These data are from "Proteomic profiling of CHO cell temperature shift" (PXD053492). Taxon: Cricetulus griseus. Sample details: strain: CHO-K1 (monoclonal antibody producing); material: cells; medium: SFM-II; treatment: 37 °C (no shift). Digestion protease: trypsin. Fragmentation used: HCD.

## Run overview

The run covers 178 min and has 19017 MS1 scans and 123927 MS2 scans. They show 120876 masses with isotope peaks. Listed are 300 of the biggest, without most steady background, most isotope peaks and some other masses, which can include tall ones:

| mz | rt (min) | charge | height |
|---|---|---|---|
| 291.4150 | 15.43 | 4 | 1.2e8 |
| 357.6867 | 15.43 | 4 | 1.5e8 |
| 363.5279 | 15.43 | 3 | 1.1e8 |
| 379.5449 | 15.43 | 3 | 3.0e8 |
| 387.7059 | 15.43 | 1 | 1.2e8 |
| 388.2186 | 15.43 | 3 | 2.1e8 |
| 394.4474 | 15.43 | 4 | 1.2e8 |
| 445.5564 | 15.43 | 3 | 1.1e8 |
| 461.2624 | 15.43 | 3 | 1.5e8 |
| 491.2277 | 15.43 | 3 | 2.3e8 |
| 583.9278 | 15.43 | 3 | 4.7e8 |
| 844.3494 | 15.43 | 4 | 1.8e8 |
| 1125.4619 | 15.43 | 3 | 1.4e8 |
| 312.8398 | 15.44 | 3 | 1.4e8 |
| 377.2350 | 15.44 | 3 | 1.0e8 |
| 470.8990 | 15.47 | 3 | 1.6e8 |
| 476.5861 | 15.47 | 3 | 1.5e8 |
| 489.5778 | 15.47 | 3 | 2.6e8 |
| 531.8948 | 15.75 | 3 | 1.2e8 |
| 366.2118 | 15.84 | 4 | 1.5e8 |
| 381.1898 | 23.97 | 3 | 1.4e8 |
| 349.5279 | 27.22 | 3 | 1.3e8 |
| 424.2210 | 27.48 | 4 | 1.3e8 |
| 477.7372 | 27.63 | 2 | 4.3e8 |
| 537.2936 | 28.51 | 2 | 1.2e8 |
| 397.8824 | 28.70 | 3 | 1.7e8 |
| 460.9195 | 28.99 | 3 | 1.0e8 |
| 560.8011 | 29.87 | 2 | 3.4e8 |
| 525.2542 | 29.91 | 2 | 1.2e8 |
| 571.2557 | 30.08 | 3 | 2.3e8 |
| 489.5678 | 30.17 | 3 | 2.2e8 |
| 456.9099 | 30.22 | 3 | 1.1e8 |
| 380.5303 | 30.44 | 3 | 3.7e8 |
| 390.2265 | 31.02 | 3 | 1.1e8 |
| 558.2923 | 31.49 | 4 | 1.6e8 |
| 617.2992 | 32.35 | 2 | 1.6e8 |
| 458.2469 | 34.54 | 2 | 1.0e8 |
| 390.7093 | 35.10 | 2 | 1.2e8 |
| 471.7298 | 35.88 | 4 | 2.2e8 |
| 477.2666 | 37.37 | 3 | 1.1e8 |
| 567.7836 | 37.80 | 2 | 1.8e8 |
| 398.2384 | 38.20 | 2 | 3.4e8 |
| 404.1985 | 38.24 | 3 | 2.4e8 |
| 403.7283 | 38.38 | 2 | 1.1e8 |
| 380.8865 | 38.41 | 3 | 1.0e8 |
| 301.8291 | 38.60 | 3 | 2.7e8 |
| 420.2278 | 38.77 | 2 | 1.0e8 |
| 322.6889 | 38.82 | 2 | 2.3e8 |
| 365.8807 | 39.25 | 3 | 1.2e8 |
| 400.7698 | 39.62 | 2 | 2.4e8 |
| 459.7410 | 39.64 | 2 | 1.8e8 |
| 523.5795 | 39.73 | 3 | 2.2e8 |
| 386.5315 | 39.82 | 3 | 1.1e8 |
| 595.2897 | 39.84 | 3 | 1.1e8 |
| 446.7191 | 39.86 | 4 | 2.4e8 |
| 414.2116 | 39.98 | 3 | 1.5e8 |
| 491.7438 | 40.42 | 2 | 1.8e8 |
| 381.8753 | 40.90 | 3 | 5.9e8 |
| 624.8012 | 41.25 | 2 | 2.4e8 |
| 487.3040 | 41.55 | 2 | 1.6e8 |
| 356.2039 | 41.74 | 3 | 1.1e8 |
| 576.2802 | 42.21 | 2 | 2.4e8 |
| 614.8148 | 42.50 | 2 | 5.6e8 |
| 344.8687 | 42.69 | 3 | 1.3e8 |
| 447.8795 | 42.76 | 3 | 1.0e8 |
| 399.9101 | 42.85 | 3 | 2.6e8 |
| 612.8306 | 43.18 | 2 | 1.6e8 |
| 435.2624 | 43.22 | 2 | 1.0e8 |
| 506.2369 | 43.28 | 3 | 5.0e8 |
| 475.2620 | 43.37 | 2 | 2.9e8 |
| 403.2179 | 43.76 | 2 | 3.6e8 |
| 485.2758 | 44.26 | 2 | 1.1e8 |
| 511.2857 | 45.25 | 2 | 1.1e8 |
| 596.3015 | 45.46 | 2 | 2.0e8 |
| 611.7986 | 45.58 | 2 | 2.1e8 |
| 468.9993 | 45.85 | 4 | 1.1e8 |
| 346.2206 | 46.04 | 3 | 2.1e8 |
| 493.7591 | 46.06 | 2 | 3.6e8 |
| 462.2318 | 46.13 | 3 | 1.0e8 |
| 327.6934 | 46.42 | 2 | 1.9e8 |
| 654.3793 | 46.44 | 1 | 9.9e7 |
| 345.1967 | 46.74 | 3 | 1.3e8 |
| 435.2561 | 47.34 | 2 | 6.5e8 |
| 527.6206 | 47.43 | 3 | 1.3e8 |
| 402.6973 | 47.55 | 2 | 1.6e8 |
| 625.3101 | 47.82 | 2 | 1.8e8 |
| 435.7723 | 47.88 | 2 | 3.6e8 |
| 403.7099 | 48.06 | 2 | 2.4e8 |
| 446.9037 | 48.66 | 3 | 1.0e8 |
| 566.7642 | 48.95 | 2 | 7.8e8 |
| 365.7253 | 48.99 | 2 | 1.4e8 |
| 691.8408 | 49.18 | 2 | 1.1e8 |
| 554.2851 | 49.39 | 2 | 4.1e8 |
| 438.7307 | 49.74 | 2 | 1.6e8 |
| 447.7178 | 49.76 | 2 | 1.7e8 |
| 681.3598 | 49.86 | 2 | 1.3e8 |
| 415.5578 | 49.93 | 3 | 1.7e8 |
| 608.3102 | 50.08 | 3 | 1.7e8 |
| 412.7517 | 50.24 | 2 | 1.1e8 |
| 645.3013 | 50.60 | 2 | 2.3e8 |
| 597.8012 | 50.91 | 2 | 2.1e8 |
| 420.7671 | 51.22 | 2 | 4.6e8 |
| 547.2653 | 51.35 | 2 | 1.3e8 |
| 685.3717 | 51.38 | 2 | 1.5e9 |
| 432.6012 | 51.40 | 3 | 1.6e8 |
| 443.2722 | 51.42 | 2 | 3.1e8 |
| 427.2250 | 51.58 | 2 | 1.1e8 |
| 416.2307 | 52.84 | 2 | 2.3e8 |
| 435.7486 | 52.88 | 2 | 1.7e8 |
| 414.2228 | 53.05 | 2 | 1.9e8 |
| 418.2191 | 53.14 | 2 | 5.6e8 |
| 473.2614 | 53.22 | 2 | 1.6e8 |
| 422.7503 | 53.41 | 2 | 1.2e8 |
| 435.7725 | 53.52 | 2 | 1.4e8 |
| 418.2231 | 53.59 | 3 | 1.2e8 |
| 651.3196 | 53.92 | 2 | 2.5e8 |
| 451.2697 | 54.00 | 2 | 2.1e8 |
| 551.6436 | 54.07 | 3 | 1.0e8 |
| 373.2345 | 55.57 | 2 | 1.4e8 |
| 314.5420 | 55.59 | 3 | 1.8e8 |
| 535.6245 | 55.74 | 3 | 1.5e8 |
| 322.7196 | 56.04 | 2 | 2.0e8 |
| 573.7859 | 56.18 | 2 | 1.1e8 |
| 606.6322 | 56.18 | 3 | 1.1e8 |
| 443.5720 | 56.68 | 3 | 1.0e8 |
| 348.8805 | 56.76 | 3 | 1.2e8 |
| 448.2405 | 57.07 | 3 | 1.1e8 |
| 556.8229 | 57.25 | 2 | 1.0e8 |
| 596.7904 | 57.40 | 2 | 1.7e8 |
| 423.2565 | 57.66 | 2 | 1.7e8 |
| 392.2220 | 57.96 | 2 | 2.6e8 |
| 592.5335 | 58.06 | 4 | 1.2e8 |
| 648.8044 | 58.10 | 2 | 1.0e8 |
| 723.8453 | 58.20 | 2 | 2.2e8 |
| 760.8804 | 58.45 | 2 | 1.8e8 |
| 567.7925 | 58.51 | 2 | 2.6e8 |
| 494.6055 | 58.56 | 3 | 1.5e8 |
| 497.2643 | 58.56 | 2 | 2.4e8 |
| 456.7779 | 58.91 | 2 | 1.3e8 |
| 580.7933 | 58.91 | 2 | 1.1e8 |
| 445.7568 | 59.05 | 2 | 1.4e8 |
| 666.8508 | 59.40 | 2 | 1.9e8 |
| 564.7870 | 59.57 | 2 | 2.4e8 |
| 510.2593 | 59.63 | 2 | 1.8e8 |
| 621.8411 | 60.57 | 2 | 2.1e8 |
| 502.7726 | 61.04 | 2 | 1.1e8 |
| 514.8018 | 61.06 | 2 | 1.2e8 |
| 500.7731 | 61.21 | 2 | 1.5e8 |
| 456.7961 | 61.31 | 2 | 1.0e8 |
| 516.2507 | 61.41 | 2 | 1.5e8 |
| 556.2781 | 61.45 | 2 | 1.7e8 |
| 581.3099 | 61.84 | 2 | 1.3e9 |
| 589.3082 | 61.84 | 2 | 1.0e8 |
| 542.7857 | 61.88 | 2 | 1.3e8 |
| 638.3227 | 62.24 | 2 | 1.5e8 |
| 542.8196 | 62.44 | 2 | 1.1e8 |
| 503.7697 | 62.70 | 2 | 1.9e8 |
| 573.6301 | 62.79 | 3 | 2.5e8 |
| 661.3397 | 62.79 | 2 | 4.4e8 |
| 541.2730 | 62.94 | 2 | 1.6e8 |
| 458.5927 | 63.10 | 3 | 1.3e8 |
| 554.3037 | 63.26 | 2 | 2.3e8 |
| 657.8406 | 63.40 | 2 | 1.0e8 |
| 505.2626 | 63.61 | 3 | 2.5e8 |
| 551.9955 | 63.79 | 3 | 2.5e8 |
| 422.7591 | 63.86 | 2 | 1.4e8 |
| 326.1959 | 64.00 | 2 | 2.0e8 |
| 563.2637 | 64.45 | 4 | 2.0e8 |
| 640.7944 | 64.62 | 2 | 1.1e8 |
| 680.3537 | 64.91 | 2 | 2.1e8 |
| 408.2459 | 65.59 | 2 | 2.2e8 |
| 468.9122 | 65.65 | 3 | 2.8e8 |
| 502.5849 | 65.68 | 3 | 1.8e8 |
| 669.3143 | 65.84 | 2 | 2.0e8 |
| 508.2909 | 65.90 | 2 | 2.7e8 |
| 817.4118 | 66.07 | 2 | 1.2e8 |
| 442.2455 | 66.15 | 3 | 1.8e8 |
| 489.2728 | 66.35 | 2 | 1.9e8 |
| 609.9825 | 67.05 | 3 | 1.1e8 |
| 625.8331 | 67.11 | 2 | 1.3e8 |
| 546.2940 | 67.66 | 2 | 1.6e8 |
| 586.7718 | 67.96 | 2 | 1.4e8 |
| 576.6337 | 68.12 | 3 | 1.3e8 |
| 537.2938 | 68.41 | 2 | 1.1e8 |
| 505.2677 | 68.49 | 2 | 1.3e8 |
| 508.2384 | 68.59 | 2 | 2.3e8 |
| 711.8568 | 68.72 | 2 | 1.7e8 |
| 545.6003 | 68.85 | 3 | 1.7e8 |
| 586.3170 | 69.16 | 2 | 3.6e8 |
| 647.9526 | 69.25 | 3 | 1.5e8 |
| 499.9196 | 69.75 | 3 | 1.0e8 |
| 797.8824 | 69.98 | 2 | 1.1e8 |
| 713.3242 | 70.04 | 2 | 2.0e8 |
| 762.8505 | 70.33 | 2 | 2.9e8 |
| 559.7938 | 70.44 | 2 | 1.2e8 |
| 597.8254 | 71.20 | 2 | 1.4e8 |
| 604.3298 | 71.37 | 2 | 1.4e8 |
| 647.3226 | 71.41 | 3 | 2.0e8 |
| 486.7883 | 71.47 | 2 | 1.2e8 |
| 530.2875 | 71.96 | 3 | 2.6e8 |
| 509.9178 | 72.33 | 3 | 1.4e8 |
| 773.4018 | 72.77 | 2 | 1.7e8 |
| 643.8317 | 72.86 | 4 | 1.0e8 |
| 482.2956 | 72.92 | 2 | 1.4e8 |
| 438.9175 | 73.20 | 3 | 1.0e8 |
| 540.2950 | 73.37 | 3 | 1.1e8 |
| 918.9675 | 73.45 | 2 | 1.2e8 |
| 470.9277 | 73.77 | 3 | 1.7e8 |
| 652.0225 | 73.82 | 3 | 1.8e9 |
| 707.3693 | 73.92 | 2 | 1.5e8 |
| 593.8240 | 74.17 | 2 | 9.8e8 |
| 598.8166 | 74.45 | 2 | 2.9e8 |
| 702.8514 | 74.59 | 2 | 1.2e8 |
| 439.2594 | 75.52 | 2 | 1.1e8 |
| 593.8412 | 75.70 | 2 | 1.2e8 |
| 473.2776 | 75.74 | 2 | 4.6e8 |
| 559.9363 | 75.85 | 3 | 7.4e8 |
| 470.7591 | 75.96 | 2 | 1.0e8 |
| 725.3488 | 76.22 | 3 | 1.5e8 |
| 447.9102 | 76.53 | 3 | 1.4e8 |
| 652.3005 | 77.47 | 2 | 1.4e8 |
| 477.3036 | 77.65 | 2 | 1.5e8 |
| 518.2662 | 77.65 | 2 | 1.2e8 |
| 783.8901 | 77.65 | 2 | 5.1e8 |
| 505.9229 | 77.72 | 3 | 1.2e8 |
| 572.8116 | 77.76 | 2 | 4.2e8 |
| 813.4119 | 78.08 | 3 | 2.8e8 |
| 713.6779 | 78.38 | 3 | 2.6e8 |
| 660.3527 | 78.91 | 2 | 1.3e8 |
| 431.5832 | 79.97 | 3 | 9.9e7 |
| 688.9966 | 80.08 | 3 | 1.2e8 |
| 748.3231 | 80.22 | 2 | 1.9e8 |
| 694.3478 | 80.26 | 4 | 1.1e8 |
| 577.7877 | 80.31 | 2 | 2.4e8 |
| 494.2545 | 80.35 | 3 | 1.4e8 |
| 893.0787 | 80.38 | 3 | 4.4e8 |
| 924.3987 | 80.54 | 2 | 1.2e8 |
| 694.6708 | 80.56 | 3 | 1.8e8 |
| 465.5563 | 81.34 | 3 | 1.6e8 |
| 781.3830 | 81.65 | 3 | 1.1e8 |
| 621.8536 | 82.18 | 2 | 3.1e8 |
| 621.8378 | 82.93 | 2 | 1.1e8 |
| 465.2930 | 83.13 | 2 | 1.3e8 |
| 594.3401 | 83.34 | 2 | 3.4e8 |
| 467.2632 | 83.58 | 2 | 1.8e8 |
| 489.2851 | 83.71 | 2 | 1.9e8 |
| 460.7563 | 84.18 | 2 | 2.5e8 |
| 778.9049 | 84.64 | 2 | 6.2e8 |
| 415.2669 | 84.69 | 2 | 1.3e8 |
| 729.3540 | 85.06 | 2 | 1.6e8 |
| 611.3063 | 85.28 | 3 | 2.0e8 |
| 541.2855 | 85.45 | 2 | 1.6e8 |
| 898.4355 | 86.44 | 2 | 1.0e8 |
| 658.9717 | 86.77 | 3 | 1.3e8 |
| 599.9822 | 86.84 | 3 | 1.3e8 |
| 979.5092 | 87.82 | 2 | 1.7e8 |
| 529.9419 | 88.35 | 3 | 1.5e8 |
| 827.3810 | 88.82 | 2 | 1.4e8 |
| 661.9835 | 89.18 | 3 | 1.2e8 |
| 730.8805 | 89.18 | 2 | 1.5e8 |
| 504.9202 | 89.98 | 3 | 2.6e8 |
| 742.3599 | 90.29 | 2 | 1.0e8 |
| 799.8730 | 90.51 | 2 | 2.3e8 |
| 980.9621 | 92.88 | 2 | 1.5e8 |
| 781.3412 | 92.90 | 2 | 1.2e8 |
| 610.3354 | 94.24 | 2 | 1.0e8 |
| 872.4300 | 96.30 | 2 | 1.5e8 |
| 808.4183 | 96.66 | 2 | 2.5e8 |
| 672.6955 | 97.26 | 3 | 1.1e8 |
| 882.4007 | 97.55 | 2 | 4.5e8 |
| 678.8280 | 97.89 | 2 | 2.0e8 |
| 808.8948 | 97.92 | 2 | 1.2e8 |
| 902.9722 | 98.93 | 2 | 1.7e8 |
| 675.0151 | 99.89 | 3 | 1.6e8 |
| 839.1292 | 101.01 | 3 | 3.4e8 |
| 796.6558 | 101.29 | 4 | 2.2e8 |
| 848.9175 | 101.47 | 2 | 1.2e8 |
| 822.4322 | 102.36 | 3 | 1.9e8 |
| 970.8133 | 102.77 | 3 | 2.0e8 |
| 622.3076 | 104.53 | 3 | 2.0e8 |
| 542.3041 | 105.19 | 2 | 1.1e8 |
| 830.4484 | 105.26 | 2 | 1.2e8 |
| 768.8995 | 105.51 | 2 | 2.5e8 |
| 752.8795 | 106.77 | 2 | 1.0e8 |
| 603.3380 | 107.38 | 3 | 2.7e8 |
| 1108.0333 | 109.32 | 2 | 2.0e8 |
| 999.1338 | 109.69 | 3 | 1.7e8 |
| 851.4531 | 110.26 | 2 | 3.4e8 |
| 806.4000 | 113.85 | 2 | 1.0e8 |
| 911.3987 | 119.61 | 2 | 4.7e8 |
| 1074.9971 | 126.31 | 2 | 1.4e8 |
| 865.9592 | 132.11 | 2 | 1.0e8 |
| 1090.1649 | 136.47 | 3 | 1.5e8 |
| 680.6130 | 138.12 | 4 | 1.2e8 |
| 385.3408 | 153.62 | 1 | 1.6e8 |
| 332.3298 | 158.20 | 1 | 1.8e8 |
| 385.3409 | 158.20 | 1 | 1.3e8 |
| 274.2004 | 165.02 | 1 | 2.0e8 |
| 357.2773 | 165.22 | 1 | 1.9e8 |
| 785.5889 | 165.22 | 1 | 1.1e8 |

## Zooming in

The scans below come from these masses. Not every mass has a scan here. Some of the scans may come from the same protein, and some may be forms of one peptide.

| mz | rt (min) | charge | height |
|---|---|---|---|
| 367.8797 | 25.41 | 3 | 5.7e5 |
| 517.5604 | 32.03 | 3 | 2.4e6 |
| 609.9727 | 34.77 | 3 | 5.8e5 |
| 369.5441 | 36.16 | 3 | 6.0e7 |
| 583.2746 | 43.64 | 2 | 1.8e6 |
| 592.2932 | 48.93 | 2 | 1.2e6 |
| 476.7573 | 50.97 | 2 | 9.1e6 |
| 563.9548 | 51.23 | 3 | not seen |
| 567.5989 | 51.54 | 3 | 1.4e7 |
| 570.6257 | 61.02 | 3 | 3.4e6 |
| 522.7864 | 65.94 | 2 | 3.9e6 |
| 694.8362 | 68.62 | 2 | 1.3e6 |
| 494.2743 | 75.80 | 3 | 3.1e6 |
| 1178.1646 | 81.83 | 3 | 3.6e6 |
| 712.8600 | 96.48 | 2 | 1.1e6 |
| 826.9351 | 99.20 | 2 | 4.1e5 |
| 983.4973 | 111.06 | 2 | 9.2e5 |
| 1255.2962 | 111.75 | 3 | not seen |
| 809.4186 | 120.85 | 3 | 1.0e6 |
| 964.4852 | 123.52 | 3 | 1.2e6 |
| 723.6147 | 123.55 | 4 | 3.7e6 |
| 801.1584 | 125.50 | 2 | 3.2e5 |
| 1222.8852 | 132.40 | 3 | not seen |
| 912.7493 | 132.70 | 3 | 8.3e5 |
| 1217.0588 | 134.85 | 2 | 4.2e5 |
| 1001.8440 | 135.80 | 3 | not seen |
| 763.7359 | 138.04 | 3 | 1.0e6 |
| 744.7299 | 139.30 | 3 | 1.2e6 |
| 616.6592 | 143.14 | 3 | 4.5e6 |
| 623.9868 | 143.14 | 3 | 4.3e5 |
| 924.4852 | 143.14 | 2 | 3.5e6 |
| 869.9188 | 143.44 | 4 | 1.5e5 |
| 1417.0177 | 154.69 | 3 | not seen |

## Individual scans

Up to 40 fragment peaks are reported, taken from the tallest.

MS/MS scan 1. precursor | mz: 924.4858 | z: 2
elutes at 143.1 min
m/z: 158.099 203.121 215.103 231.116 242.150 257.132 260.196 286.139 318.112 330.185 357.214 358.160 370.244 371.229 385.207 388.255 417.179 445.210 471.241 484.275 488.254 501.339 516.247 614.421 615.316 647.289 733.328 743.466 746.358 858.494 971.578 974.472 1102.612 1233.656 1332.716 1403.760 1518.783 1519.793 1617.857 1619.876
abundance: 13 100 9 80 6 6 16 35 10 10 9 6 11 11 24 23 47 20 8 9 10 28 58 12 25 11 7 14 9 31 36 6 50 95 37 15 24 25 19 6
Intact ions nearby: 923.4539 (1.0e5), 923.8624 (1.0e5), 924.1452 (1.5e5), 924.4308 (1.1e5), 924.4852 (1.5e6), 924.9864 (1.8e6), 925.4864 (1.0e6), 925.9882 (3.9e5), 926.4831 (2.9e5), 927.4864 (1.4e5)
ID: MVVDAVMMLDELLQLK (very high, 99%)
What each peak is: a2 (203.12); VD internal (215.10); b2 (231.12); LQ internal (242.15); y2 (260.20); VDA internal (286.14); b3 (330.19); LDE internal (358.16); y3-H2O (370.24); y3-NH3 (371.23); VVDA internal (385.21); y3 (388.26); DAVM internal (417.18); b4 (445.21); LDEL internal (471.24); ELLQ internal (484.28); a5 (488.25); y4 (501.34); b5 (516.25); y5 (614.42); b6 (615.32); y6 (743.47); b7 (746.36); y7 (858.49); y8 (971.58); y9 (1102.61); y10 (1233.66); y11 (1332.72); y12 (1403.76); y13 (1518.78); y13 M+1 (1519.79); y14 (1617.86)

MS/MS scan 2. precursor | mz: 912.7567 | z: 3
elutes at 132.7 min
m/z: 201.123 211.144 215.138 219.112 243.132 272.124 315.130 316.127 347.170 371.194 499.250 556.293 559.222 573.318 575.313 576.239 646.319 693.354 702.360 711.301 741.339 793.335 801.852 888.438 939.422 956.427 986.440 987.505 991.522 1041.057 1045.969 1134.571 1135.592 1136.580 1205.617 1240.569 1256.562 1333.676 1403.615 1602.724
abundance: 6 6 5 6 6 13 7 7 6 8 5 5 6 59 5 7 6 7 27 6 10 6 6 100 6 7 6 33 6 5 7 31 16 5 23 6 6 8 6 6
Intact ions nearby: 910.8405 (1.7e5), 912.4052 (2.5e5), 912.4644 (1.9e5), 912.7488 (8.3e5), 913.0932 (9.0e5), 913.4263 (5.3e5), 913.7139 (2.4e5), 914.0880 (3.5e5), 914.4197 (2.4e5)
ID: GVDVNNEDIADNFQAFVWEPAMVR (high, 90%)
What each peak is: AF internal (219.11); b3 (272.12); WE internal (316.13); FQA internal (347.17); b4 (371.19); y5-NH3 (556.29); y5 (573.32); y6 (702.36); b7-NH3 (711.30); y7 (888.44); b9-NH3 (939.42); b9 (956.43); y8 (987.51); y9 (1134.57); y10 (1205.62); b12 (1256.56); y11 (1333.68); b13 (1403.62); b15 (1602.72)

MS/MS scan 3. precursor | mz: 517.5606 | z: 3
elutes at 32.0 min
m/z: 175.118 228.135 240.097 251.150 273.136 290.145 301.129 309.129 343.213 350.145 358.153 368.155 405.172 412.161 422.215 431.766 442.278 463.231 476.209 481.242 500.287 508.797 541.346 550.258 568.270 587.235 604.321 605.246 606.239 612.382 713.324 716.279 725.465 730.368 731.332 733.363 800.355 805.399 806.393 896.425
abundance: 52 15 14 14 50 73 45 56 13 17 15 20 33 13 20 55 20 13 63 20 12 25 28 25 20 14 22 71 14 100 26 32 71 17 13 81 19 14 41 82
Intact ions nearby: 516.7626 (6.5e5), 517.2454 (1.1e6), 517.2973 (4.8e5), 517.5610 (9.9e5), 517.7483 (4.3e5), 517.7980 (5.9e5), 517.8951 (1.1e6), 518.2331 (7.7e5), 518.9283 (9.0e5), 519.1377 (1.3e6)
ID: ETHISYSQEADDR (very high, 99%)
What each peak is: y1 (175.12); y2 (290.15); b3-H2O (350.15); y6-H2O++ (358.15); b3 (368.16); y3 (405.17); b4-H2O (463.23); y4 (476.21); b4 (481.24); b5-H2O (550.26); b5 (568.27); y5-H2O (587.24); y5 (605.25); b6-H2O (713.32); y6-NH3 (716.28); b6 (731.33); b7-H2O (800.36)
Looks chimeric with: NGHLAVVAPR (2+, m/z 517.30): b3 (309.13); b4 (422.22); y4 (442.28); y5 (541.35); y6 (612.38); y7 (725.47)

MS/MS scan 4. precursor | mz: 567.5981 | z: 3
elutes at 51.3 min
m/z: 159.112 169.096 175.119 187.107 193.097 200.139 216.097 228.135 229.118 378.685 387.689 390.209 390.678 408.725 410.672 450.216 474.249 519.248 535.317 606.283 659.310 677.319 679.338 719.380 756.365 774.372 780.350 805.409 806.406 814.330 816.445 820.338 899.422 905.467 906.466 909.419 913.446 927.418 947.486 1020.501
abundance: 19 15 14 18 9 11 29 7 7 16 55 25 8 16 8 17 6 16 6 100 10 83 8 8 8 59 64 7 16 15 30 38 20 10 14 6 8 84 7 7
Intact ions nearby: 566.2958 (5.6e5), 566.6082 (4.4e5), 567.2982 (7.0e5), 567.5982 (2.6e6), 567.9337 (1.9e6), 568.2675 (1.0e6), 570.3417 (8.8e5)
ID: ILDHGEDFPASETNR (very high, 99%)
What each peak is: PA internal (169.10); y1 (175.12); TN internal (216.10); LD internal (229.12); y7-H2O++ (378.69); y7++ (387.69); y3 (390.21); b7++ (390.68); y4 (519.25); y5 (606.28); y6-H2O (659.31); y6 (677.32); y7-H2O (756.37); y7 (774.37); b7 (780.35); a8 (899.42); b8 (927.42)

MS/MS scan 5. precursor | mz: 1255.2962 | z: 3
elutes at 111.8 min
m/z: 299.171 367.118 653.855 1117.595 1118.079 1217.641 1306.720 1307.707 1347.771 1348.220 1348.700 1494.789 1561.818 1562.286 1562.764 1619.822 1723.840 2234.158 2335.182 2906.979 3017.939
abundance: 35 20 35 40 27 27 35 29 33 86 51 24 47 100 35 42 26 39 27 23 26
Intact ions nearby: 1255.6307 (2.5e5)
ID: no confident match

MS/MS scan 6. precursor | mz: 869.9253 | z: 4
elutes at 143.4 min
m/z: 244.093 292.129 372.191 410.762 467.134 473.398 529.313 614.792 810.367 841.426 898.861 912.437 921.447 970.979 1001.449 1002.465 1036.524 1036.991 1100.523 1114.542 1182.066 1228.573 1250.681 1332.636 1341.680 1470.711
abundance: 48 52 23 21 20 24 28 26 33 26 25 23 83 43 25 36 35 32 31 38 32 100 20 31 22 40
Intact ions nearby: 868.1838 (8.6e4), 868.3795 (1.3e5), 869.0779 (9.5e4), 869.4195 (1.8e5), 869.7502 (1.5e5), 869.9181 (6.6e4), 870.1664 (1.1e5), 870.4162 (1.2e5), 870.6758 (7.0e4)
ID: NEMLDIVDAIYQMVGNTVELPEEENTPEKR (high, 90%)
What each peak is: b2 (244.09); YQ internal (292.13); y4 (529.31); y10++ (614.79); y16-H2O++ (912.44); y16++ (921.45); y17++ (970.98); b9 (1001.45); y8 (1002.47); y19++ (1100.52); b10 (1114.54); y20++ (1182.07); y10 (1228.57); y11 (1341.68); y12 (1470.71)

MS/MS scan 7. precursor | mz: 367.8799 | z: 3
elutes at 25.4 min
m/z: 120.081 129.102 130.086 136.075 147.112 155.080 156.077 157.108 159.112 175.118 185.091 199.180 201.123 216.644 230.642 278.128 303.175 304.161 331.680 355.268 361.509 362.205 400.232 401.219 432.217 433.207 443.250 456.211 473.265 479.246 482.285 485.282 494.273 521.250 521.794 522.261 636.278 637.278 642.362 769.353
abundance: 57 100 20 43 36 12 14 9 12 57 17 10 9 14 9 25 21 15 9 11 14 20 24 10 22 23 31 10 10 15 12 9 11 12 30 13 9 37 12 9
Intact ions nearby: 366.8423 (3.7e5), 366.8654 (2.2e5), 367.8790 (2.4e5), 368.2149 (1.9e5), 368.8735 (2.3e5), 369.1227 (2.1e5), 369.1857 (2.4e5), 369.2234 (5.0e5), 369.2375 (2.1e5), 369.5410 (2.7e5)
ID: RRFPLEQR (very high, 99%)
What each peak is: imm(F) (120.08); b2++ (157.11); y1 (175.12); b3++ (230.64); y2 (303.18); precursor-NH3+++ (362.21); b6++ (400.23); y3 (432.22); b3-NH3 (443.25); y7++ (473.27); y5 (642.36)

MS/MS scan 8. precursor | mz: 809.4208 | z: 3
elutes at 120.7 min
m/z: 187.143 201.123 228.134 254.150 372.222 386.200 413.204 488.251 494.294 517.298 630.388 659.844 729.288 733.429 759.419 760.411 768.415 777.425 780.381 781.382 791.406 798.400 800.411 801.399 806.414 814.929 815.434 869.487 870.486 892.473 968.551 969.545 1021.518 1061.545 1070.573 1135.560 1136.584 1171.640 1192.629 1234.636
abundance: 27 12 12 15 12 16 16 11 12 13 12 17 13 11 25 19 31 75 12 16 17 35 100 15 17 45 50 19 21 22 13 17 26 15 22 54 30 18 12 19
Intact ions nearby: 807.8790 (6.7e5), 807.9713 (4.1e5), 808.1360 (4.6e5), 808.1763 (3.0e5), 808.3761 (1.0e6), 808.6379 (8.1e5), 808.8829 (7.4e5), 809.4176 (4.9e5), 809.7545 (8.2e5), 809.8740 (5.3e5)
ID: ASLNPSEVPPSLVNEDFLQELK (high, 90%)
What each peak is: b3-H2O (254.15); b4 (386.20); PSEV internal (413.20); PPSLV internal (494.29); y4 (517.30); y5 (630.39); y6-NH3 (760.41); b8-H2O (780.38); b8-NH3 (781.38); b8 (798.40); y14-NH3++ (806.41); y14++ (814.93); y14++ M+1 (815.43); y7 (892.47); y8 (1021.52); b11-H2O (1061.55); y9 (1135.56); b12 (1192.63); y10 (1234.64)

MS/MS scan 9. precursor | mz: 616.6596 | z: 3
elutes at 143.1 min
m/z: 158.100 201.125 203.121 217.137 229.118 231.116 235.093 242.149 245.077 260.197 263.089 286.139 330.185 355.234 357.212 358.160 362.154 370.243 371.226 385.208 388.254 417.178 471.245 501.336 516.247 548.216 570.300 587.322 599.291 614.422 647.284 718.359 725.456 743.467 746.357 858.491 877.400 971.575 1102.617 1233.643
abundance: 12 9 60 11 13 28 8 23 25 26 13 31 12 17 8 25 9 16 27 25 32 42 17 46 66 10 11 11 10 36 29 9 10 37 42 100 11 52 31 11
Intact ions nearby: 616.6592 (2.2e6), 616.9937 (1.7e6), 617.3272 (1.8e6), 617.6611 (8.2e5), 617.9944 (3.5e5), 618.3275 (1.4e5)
The same neutral mass as scan 1, in a different charge state and at about the same time. The peaks in common include scan 1's y3, y4, y5, y6, y7, y8, y9 and y10.
ID: MVVDAVMMLDELLQLK (very high, 99%)
What each peak is: LD-CO internal (201.13); a2 (203.12); LD internal (229.12); b2 (231.12); MM-CO internal (235.09); LQ internal (242.15); DE internal (245.08); y2 (260.20); MM internal (263.09); VDA internal (286.14); b3 (330.19); LLQ internal (355.23); LDE internal (358.16); VMM internal (362.15); y3-H2O (370.24); y3-NH3 (371.23); VVDA internal (385.21); y3 (388.25); DAVM internal (417.18); LDEL internal (471.25); y4 (501.34); b5 (516.25); y5 (614.42); a7 (718.36); y6-H2O (725.46); y6 (743.47); b7 (746.36); y7 (858.49); b8 (877.40); y8 (971.58); y9 (1102.62); y10 (1233.64)

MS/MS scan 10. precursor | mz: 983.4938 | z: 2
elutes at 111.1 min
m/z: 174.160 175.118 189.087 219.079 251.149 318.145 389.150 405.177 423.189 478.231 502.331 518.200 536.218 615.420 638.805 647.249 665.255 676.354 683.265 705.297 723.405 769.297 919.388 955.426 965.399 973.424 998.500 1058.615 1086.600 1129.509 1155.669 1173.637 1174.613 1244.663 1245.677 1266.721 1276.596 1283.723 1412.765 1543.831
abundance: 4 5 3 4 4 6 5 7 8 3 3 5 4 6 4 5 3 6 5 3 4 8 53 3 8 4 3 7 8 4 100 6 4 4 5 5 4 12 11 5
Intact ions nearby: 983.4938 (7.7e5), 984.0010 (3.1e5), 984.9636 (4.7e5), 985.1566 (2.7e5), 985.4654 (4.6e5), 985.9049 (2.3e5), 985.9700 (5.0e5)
ID: STFSMEQPGGTLDLTLIR (very high, 99%)
What each peak is: y1 (175.12); b2 (189.09); SM internal (219.08); b3-H2O (318.15); MEQ internal (389.15); b4-H2O (405.18); b4 (423.19); y4 (502.33); b5-H2O (536.22); y5 (615.42); b6-H2O (665.26); b6 (683.27); b9 (965.40); y10 (1058.62); y11 (1155.67); y12 (1283.72); y13 (1412.77)

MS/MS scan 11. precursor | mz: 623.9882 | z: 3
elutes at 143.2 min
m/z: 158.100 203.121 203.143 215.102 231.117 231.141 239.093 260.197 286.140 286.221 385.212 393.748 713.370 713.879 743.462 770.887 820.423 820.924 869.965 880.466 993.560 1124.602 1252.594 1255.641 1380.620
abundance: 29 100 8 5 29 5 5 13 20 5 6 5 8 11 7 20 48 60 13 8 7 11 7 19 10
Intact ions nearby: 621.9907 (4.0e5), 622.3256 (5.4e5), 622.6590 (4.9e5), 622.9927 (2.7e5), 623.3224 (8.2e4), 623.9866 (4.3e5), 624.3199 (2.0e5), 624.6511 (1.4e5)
Relative to scan 1, this peptide measures about 21.99 Da heavier. The peaks in common include scan 1's b2, y2 and y6. Moved by the same mass: scan 1's y7 to 880.47, y8 to 993.56, y9 to 1124.60, y10 to 1255.64.
ID: MVVDAVMMLDELLQLK plus a sodium ion in place of a proton (+21.982 Da), site not determined (high, 90%)
What each peak is: a2 (203.12); VD internal (215.10); b2 (231.12); y2 (260.20); VDA internal (286.14); y12++ (713.37); y6 (743.46); y13++ (770.89); y14++ (820.42); y14++ M+1 (820.92); y15++ (869.97); y7 (880.47); y8 (993.56); y9 (1124.60); y10 (1255.64)

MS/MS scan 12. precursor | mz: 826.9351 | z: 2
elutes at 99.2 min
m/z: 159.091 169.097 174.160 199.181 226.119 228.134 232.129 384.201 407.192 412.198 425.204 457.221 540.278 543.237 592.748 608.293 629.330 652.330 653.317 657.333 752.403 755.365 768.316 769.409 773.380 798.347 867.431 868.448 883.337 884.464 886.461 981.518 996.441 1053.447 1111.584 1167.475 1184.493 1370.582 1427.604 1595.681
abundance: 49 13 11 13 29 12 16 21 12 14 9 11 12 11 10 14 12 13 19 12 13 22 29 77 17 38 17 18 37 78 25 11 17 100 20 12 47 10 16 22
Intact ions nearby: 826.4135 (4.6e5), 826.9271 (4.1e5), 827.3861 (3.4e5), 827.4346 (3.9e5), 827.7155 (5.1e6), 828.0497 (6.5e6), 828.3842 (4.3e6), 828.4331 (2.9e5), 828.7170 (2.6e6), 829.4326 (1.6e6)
ID: YHGVSLLNPPETLNV (high, 90%)
What each peak is: y2 (232.13); PPET internal (425.20); b4 (457.22); PPETLN internal (652.33); b6 (657.33); b7-H2O (752.40); y7 (769.41); b8-NH3 (867.43); b8 (884.46); b9 (981.52)

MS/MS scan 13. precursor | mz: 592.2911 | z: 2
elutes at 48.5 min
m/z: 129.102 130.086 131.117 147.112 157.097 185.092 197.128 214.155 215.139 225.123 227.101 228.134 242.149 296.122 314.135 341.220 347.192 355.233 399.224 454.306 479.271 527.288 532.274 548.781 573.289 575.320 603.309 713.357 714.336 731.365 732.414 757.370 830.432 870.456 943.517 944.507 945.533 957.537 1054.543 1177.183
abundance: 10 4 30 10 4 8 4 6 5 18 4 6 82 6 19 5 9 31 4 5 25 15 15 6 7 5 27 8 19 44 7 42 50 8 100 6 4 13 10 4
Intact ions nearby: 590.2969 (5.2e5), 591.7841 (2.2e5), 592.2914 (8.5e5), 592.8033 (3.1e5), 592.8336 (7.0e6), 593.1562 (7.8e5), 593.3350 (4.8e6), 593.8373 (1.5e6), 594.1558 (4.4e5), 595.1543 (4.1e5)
ID: SPELPSPEAEK (very high, 99%)
What each peak is: y1-H2O (129.10); y1-NH3 (130.09); y1 (147.11); a2 (157.10); b2 (185.09); b3-H2O (296.12); b3 (314.14); y3 (347.19); y10++ (548.78); y5 (573.29); y7 (757.37); y8 (870.46)

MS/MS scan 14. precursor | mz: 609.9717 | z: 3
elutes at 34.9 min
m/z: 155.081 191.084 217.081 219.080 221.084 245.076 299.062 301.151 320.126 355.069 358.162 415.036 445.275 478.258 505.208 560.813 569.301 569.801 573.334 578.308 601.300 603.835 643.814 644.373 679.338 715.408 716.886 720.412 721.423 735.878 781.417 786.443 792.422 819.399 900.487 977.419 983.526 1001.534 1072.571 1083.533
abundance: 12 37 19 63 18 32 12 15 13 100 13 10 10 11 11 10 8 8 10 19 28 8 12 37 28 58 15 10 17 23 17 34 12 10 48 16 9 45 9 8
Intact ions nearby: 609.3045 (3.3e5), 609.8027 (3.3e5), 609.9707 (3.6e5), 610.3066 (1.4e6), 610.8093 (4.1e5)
ID: DEILANGGSLSHHHGVGK (low, 60%); alternatively none of these (low, 40%)
What each peak is: a2 (217.08); b2 (245.08); b3 (358.16); y13++ (643.81); y14++ (679.34); y15++ (735.88); y16++ (792.42)

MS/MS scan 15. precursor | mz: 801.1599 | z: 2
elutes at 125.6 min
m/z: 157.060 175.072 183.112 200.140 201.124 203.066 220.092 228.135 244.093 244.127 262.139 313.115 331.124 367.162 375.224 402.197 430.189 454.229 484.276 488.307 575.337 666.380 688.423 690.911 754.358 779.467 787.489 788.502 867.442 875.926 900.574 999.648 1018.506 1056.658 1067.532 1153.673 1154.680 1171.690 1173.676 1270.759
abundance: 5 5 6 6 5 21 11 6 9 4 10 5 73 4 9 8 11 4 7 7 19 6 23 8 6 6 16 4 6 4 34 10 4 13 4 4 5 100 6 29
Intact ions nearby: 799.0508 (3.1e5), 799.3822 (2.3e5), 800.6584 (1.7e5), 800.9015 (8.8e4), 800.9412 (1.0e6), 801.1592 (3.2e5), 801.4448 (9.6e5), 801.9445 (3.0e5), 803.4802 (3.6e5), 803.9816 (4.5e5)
ID: not identified

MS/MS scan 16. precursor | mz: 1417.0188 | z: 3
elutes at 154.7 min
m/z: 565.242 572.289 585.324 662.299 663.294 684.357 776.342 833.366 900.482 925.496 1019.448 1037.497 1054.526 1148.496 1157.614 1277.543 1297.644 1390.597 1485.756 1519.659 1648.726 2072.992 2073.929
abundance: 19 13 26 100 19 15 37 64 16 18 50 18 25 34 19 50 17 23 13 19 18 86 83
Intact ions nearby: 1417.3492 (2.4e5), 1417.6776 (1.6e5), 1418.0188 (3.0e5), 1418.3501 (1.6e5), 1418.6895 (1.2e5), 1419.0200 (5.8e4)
ID: AVTLEAPFLDVLNTMMDTTLPLTLEELEEWGNPSSDEK (high, 90%)
What each peak is: y5 (565.24); b6 (585.32); y6 (662.30); y7 (776.34); y8 (833.37); y9 (1019.45); y10 (1148.50); y11 (1277.54); y12 (1390.60); y13 (1519.66); y14 (1648.73); y18 (2072.99)

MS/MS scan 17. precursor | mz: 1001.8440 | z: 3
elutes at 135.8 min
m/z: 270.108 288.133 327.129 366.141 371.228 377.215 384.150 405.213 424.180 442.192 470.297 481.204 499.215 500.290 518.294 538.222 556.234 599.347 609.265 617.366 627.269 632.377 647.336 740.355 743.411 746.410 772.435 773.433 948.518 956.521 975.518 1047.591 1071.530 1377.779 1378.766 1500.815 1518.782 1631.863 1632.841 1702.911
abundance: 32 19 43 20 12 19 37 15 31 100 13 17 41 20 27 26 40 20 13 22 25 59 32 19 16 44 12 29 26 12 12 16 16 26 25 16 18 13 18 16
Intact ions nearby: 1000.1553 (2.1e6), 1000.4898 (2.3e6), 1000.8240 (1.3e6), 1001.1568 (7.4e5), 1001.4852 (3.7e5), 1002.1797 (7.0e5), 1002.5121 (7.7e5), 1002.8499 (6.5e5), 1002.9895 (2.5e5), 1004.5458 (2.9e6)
ID: FSAVLVEPPPLNLPSASLSSQELAGGPGDGP (high, 90%)
What each peak is: y3-H2O (270.11); b3-H2O (288.13); y4-H2O (327.13); SAVL internal (371.23); a4 (377.22); b4 (405.21); y5-H2O (424.18); y5 (442.19); y6-H2O (481.20); y6 (499.22); b5-H2O (500.29); b5 (518.29); y7-H2O (538.22); y7 (556.23); b6-H2O (599.35); y8-H2O (609.27); b6 (617.37); y8 (627.27); PPPLNL internal (632.38); y9 (740.36); b7 (746.41); b13 (1377.78); b17-NH3 (1702.91)

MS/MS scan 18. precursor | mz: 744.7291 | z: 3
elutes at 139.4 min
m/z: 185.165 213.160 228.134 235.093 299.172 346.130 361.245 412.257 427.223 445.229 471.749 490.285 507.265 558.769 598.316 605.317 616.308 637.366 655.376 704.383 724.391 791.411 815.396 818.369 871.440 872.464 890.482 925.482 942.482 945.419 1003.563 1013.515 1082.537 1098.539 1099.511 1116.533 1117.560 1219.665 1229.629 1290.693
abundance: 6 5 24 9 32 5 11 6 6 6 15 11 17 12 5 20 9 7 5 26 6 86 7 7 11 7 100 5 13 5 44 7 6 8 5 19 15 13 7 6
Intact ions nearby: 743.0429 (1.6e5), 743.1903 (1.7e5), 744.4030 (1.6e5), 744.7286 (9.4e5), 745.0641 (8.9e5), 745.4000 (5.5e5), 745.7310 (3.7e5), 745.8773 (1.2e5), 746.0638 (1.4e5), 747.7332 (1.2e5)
ID: INALTAASEAACLIVSVDETIK (very high, 99%)
What each peak is: IV-CO internal (185.17); IV internal (213.16); b2 (228.13); b3 (299.17); y3 (361.25); b4 (412.26); y4 (490.29); y5 (605.32); b7-H2O (637.37); b7 (655.38); y6 (704.38); b8-H2O (724.39); y7 (791.41); b9 (871.44); y8-H2O (872.46); y8 (890.48); b10 (942.48); y9 (1003.56); b11 (1013.52); b12-H2O (1098.54); b12-NH3 (1099.51); b12 (1116.53); y11 (1219.67); b13 (1229.63); y12 (1290.69)

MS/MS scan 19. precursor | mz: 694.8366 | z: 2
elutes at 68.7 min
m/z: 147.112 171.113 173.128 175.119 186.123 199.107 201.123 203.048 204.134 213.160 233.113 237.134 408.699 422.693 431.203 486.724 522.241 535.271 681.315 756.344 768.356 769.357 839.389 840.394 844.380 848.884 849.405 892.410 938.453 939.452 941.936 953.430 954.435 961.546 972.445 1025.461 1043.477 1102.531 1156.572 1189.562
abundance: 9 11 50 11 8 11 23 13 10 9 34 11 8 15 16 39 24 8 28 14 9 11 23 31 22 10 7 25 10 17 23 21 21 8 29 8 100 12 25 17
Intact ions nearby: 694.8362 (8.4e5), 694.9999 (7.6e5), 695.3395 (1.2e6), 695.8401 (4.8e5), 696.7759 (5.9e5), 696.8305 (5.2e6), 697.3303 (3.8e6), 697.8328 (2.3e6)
ID: VHTVEDYQAIVD (very high, 99%)
What each peak is: TV-CO internal (173.13); TV internal (201.12); IV internal (213.16); y2 (233.11); b2 (237.13); b7++ (422.69); b8++ (486.72); b9++ (522.24); b6 (681.32); b7 (844.38); b8-H2O (954.44); b8 (972.45); b9-H2O (1025.46); b9 (1043.48); b10 (1156.57)

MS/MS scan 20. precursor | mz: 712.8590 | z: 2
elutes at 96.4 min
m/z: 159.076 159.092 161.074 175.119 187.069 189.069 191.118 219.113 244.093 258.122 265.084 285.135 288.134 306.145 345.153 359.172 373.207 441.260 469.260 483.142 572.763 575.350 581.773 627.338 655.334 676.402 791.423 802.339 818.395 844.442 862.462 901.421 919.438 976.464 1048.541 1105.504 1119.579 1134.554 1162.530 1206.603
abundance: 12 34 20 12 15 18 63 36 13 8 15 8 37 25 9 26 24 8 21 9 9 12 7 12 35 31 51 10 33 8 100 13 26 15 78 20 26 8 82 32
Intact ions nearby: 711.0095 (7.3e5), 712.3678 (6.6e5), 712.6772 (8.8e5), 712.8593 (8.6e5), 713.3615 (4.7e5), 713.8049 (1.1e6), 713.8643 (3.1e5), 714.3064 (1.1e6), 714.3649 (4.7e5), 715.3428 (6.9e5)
ID: AFSAWADTSILSR (very high, 99%)
What each peak is: SA internal (159.08); imm(W) (159.09); y1 (175.12); AD internal (187.07); a2 (191.12); b2 (219.11); AW internal (258.12); b3-H2O (288.13); b3 (306.15); SAW internal (345.15); b4-H2O (359.17); y5 (575.35); y6 (676.40); y7 (791.42); y8 (862.46); y9 (1048.54); y10 (1119.58); y11 (1206.60)

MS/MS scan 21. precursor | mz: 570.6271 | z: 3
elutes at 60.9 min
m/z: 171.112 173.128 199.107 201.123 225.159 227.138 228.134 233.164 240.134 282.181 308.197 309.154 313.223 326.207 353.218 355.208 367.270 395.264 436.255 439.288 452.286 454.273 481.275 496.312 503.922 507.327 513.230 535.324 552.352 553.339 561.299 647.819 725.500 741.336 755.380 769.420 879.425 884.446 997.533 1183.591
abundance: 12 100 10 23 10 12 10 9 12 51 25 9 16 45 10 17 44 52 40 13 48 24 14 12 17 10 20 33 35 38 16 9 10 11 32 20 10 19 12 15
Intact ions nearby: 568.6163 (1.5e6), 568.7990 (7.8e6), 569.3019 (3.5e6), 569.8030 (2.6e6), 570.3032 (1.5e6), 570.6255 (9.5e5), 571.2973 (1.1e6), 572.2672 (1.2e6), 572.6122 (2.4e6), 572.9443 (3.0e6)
ID: SLPTQGELDSEVVHAK (very high, 99%)
What each peak is: a2 (173.13); b2 (201.12); y3 (355.21); y4 (454.27); y14+++ (503.92); PTQGE internal (513.23); y5 (553.34); y12-NH3++ (647.82); y14++ (755.38); y7 (769.42); y8 (884.45); y9 (997.53); y11 (1183.59)

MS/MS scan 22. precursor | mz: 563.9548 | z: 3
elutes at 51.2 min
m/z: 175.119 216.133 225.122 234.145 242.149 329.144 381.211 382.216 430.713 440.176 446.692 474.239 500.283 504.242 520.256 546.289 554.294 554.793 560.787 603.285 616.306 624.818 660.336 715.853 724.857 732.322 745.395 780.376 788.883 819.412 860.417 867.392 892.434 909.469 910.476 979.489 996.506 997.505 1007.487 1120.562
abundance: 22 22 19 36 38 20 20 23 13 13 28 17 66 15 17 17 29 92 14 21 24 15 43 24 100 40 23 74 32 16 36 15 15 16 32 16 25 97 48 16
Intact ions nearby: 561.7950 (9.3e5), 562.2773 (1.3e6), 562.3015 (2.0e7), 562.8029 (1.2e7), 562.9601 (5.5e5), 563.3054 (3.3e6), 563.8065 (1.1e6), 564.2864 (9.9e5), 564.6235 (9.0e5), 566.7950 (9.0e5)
ID: LQEAQLFKEEGNQR (very high, 99%)
What each peak is: y1 (175.12); b2-NH3 (225.12); b2 (242.15); QEA internal (329.14); y7++ (430.71); y4 (474.24); y8++ (504.24); y9++ (560.79); y5 (603.29); y10-NH3++ (616.31); y10++ (624.82); y11++ (660.34); y12-H2O++ (715.85); y12++ (724.86); y6 (732.32); y13-NH3++ (780.38); y13++ (788.88); y7 (860.42); y8 (1007.49); y9 (1120.56)

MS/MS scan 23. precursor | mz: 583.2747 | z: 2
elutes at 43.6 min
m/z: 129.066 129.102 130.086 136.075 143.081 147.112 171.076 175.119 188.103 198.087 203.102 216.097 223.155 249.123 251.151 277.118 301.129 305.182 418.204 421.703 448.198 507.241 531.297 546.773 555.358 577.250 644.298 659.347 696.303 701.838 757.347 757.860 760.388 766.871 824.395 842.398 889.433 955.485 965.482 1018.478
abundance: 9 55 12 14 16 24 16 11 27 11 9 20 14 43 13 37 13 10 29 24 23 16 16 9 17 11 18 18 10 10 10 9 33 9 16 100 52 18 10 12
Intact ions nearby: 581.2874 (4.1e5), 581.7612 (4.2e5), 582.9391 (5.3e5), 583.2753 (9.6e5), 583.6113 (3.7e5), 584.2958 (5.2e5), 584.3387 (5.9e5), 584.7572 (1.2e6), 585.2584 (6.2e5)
ID: FEETQIGGER (very high, 99%)
What each peak is: y1 (175.12); a2 (249.12); b2 (277.12); y4 (418.20); y6 (659.35); y7 (760.39); y8 (889.43); y9 (1018.48)

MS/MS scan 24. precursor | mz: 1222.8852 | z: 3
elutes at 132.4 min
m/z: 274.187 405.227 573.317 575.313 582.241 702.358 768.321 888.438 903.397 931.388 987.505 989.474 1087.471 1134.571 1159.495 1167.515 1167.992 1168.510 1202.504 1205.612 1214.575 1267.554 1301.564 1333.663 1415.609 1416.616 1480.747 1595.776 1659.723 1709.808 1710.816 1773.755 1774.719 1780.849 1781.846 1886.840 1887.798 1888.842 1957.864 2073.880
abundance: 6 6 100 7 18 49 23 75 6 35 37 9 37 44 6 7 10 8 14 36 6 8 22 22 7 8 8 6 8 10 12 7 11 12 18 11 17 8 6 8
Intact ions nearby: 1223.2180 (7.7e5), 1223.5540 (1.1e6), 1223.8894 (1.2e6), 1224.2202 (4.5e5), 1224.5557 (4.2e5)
Against scan 2, this peptide measures about 930.39 Da heavier. Recurring here: scan 2's y5, y6, y7, y8, y9, y10 and y11. Moved by the same mass: that scan's b3 to 1202.50 (b11 here), b4 to 1301.56 (b12 here), b9 to 1886.84 (b17 here).
ID: HAQGGMWYGVDVNNEDIADNFQAFVWEPAMVR (very high, 99%)
What each peak is: y2 (274.19); y3 (405.23); y5 (573.32); b6 (582.24); y6 (702.36); b7 (768.32); y7 (888.44); a8 (903.40); b8 (931.39); y8 (987.51); b10 (1087.47); y9 (1134.57); b21++ (1167.52); b11 (1202.50); y10 (1205.61); b12 (1301.56); y11 (1333.66); b13 (1415.61); b13 M+1 (1416.62); y12 (1480.75); y14 (1709.81); y14 M+1 (1710.82); y15 (1780.85); y15 M+1 (1781.85); b17 (1886.84); b18 (1957.86)

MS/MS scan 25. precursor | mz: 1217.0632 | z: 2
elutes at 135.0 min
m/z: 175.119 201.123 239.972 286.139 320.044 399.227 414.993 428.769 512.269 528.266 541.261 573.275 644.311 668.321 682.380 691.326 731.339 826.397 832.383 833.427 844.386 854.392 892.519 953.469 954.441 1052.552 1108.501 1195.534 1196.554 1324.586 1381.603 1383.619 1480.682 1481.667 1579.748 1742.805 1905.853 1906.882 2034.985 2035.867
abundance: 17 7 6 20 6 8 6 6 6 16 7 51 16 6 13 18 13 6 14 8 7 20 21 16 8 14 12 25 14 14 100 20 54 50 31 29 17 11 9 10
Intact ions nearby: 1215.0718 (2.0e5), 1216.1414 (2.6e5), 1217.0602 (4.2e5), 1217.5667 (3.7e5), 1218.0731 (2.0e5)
ID: DLGLEYYVVGESFETSAPWDR (very high, 99%)
What each peak is: y1 (175.12); a2 (201.12); b3 (286.14); b4 (399.23); b5 (528.27); y4 (573.28); y5 (644.31); b6 (691.33); y6 (731.34); a7 (826.40); y7 (832.38); b7 (854.39); b8 (953.47); y9 (1108.50); y10 (1195.53); y11 (1324.59); y12 (1381.60); y13 (1480.68); y14 (1579.75); y15 (1742.81); y16 (1905.85)

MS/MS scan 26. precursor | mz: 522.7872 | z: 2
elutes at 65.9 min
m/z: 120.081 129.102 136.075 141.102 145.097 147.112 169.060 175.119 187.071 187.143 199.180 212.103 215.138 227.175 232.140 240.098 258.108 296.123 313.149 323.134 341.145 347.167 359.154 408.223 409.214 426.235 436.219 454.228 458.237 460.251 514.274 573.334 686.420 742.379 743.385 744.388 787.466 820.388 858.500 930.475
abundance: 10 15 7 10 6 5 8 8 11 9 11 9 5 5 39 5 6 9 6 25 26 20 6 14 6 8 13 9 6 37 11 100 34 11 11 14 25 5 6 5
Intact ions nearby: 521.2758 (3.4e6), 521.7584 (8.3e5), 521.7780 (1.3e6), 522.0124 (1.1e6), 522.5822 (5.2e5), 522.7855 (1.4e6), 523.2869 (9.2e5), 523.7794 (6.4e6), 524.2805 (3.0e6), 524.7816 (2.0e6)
ID: EGATILLDGR (very high, 99%)
What each peak is: b2-H2O (169.06); y1 (175.12); b2 (187.07); TI-CO internal (187.14); IL-CO internal (199.18); TI internal (215.14); IL internal (227.18); y2 (232.14); b3-H2O (240.10); b3 (258.11); b4-H2O (341.15); y3 (347.17); b4 (359.15); b5-H2O (454.23); y4 (460.25); precursor-NH3++ (514.27); y5 (573.33); y6 (686.42); y7 (787.47); y8 (858.50)

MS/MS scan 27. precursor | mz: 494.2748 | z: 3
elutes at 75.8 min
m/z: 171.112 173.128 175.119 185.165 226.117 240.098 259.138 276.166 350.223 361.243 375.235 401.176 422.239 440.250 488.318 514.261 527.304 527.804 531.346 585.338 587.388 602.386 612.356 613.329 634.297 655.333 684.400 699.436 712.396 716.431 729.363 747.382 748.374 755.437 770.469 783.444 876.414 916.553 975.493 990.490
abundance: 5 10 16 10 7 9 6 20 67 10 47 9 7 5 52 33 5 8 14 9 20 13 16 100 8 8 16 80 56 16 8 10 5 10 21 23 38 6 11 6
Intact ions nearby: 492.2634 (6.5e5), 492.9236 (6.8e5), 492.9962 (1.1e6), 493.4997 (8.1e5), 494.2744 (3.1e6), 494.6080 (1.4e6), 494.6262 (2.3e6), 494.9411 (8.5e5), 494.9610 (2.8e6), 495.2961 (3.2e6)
ID: EQGIHSLEVLVTR (very high, 99%)
What each peak is: y1 (175.12); b2-H2O (240.10); y2-NH3 (259.14); y2 (276.17); y3 (375.24); y4 (488.32); y9++ (527.30); y5 (587.39); y11++ (612.36); b6-H2O (634.30); y6 (716.43); b7-H2O (747.38); b7-NH3 (748.37); b8-H2O (876.41); y8 (916.55); b9-H2O (975.49)
Looks chimeric with: REDLVVAPAGITLK (3+, m/z 494.63): y3 (361.24); b3 (401.18); b4 (514.26); y5 (531.35); y6 (602.39); b5 (613.33); y7 (699.44); b6 (712.40)

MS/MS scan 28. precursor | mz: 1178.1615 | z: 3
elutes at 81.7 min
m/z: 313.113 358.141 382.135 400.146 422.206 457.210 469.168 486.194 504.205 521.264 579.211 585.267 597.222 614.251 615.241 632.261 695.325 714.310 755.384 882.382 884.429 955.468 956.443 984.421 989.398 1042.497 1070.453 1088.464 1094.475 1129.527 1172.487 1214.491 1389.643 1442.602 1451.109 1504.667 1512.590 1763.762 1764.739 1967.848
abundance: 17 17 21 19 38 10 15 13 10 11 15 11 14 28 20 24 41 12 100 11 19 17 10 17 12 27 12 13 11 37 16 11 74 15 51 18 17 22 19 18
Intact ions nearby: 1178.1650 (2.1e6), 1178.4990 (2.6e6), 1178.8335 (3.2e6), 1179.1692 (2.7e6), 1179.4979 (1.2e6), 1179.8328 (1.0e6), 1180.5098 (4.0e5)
ID: QGSGSSQPMEVQEGYGFGSDDPYSSAEPHVSGMK (high, 90%)
What each peak is: b4-NH3 (313.11); PME internal (358.14); b5-NH3 (400.15); y4 (422.21); PMEV internal (457.21); b6-H2O (486.19); b6 (504.21); PMEVQ internal (585.27); b7-H2O (614.25); b7-NH3 (615.24); b7 (632.26); y13++ (695.33); PMEVQE internal (714.31); y7 (755.38); y17++ (882.38); y8 (884.43); y9 (955.47); y19++ (984.42); b10 (989.40); y10 (1042.50); b11-H2O (1070.45); b11 (1088.46); y21++ (1094.48); y11 (1129.53); precursor-NH3+++ (1172.49); y23-NH3++ (1214.49); y13 (1389.64); y27-NH3++ (1442.60); y27++ (1451.11); y14 (1504.67); y17 (1763.76); y19 (1967.85)

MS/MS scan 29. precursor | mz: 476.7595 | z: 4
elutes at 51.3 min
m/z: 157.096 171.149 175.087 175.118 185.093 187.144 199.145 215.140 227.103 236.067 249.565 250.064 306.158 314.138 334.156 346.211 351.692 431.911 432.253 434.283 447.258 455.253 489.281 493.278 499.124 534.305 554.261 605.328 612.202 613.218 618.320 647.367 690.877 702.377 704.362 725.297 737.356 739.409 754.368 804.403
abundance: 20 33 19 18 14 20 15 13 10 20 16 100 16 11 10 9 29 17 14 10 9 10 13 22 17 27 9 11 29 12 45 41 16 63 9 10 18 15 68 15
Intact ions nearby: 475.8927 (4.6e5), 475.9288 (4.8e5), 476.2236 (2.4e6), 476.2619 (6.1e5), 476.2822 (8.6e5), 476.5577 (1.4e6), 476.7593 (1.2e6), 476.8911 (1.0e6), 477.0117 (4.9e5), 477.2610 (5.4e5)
ID: SPELPSPEAEKRPPTLR (high, 90%)
What each peak is: a2 (157.10); y1 (175.12); b2 (185.09); b3 (314.14); y11+++ (431.91); y7++ (434.28); y13+++ (493.28); y11++ (647.37); y12++ (690.88); y13++ (739.41)

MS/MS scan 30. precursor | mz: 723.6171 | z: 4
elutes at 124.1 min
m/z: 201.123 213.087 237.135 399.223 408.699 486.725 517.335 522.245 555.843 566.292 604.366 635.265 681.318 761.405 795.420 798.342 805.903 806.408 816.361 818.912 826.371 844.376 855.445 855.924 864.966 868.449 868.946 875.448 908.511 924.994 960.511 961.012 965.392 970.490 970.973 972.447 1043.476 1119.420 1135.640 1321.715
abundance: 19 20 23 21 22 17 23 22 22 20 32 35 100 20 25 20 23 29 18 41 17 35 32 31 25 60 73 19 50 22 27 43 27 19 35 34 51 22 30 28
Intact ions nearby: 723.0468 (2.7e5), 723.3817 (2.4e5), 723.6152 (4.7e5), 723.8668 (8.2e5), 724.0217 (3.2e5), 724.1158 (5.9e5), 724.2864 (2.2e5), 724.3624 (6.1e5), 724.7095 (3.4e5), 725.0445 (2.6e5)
Relative to scan 19, this peptide measures about 1502.78 Da heavier. Shared peaks include that scan's b2, b6, b7, b8, b8++, b9 and b9++.
ID: VHTVEDYQAIVDAEWNILYDKLEK (very high, 99%)
What each peak is: TV internal (201.12); b2 (237.14); AIVD internal (399.22); b8++ (486.73); y4 (517.34); b9++ (522.25); b5 (566.29); b6 (681.32); y12++ (761.41); y6 (795.42); y13++ (818.91); b7-H2O (826.37); b7 (844.38); y14++ (868.45); y14++ M+1 (868.95); y7 (908.51); y15++ (924.99); y16++ (960.51); y16++ M+1 (961.01); b8 (972.45); b9 (1043.48); y9 (1135.64); y10 (1321.72)

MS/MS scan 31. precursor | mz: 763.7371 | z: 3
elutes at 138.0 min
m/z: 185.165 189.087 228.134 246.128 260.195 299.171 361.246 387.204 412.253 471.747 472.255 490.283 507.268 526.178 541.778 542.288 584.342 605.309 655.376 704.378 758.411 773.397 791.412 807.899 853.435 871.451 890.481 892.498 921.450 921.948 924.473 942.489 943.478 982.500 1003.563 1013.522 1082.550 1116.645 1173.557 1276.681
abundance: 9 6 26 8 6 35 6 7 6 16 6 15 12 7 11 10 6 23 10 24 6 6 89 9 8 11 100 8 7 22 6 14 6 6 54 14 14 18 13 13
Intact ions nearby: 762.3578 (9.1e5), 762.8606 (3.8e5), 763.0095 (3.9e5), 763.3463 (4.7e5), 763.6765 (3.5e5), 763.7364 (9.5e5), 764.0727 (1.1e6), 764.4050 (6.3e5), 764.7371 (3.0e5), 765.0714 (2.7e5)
Relative to scan 18, this peptide measures about 57.02 Da heavier. Shared peaks include that scan's b11, y3, y4, y5, y6, y7, y8 and y9. Moved by the same mass: scan 18's b12 to 1173.56, y11 to 1276.68.
ID: INALTAASEAAC[Carbamidomethyl]LIVSVDETIK (very high, 99%)
What each peak is: b2 (228.13); y2 (260.20); b3 (299.17); y3 (361.25); y7-H2O++ (387.20); b4 (412.25); y4 (490.28); b6 (584.34); y5 (605.31); b7 (655.38); y6 (704.38); y7-H2O (773.40); y7 (791.41); y16++ (853.44); b9 (871.45); y8 (890.48); b10-H2O (924.47); b10 (942.49); y9 (1003.56); b11 (1013.52); y10 (1116.65); b12 (1173.56); y11 (1276.68)

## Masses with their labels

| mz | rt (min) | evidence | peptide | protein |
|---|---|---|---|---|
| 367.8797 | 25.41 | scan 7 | RRFPLEQR | Mitochondrial disaggregase (G3ICU8) |
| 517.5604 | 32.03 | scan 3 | ETHISYSQEADDR | Agps |
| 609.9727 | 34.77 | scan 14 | DEILANGGSLSHHHGVGK (uncertain) | Agps, if the peptide is right |
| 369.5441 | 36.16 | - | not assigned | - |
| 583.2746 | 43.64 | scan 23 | FEETQIGGER | Cct7 |
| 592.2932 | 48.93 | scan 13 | SPELPSPEAEK | Mitochondrial disaggregase (G3ICU8) |
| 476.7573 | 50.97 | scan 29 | SPELPSPEAEKRPPTLR | Mitochondrial disaggregase (G3ICU8) |
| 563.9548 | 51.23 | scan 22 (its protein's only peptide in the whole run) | LQEAQLFKEEGNQR | Ttc9c (rests on one peptide) |
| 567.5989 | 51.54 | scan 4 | ILDHGEDFPASETNR | Erp29 |
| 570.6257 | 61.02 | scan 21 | SLPTQGELDSEVVHAK | Ccdc86 |
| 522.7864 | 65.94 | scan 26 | EGATILLDGR | Aldh6a1 |
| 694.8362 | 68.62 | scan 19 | VHTVEDYQAIVD | Cct7 |
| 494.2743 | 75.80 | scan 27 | EQGIHSLEVLVTR | Mitochondrial disaggregase (G3ICU8) |
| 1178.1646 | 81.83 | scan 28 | QGSGSSQPMEVQEGYGFGSDDPYSSAEPHVSGMK | Trim28 |
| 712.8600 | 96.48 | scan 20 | AFSAWADTSILSR | Aldh6a1 |
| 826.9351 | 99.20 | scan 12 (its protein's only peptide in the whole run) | YHGVSLLNPPETLNV | Ccna2 (rests on one peptide) |
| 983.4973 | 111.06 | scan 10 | STFSMEQPGGTLDLTLIR | Trim28 |
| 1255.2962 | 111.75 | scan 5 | not assigned | - |
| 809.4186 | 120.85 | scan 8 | ASLNPSEVPPSLVNEDFLQELK | Agps |
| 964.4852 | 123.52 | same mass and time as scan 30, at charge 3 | VHTVEDYQAIVDAEWNILYDKLEK | Cct7 |
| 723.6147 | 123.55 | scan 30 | VHTVEDYQAIVDAEWNILYDKLEK | Cct7 |
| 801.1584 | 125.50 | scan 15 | not assigned | - |
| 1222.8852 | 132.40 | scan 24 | HAQGGMWYGVDVNNEDIADNFQAFVWEPAMVR | Cct7 |
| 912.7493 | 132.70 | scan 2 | GVDVNNEDIADNFQAFVWEPAMVR | Cct7 |
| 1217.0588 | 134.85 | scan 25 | DLGLEYYVVGESFETSAPWDR | Agps |
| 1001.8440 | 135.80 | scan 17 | FSAVLVEPPPLNLPSASLSSQELAGGPGDGP | Trim28 |
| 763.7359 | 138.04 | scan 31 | INALTAASEAAC[Carbamidomethyl]LIVSVDETIK | Cct7 |
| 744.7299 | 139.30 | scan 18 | INALTAASEAACLIVSVDETIK | Cct7 |
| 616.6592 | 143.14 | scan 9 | MVVDAVMMLDELLQLK | Cct7 |
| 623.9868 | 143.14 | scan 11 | MVVDAVMMLDELLQLK plus a sodium ion in place of a proton (+21.982 Da), site not determined | Cct7 |
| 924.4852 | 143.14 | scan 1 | MVVDAVMMLDELLQLK | Cct7 |
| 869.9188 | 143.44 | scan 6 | NEMLDIVDAIYQMVGNTVELPEEENTPEKR | Ncs1 |
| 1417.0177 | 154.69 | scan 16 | AVTLEAPFLDVLNTMMDTTLPLTLEELEEWGNPSSDEK | Prepl |

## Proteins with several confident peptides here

- Scans 1, 2, 9, 11, 18, 19, 23, 24, 30 and 31: 7 peptides of T-complex protein 1 subunit eta (Cct7, A0A8C2LPX1). These scans cover residues 178-193, 257-280, 348-357 and 468-521 of its 543 residues.
- Scans 3, 8 and 25: 3 peptides of Alkylglycerone-phosphate synthase (Agps, A0A8C2LHC6). These scans cover residues 160-194 and 528-548 of its 670 residues. Scan 14 may belong here too.
- Scans 7, 13, 27 and 29: 4 peptides of Mitochondrial disaggregase (I79_021501, G3ICU8). These scans cover residues 207-219, 304-311 and 632-648 of its 676 residues.
- Scans 10, 17 and 28: 3 peptides of Transcription intermediary factor 1-beta (Trim28, A0A9J7GN51). These scans cover residues 756-789, 1047-1064 and 1125-1155 of its 1155 residues.
- Scans 20 and 26: 2 peptides of Methylmalonate-semialdehyde/malonate-semialdehyde dehydrogenase [acylating], mitochondrial (Aldh6a1, A0A8C2N1P2). These scans cover residues 90-102 and 378-387 of its 536 residues.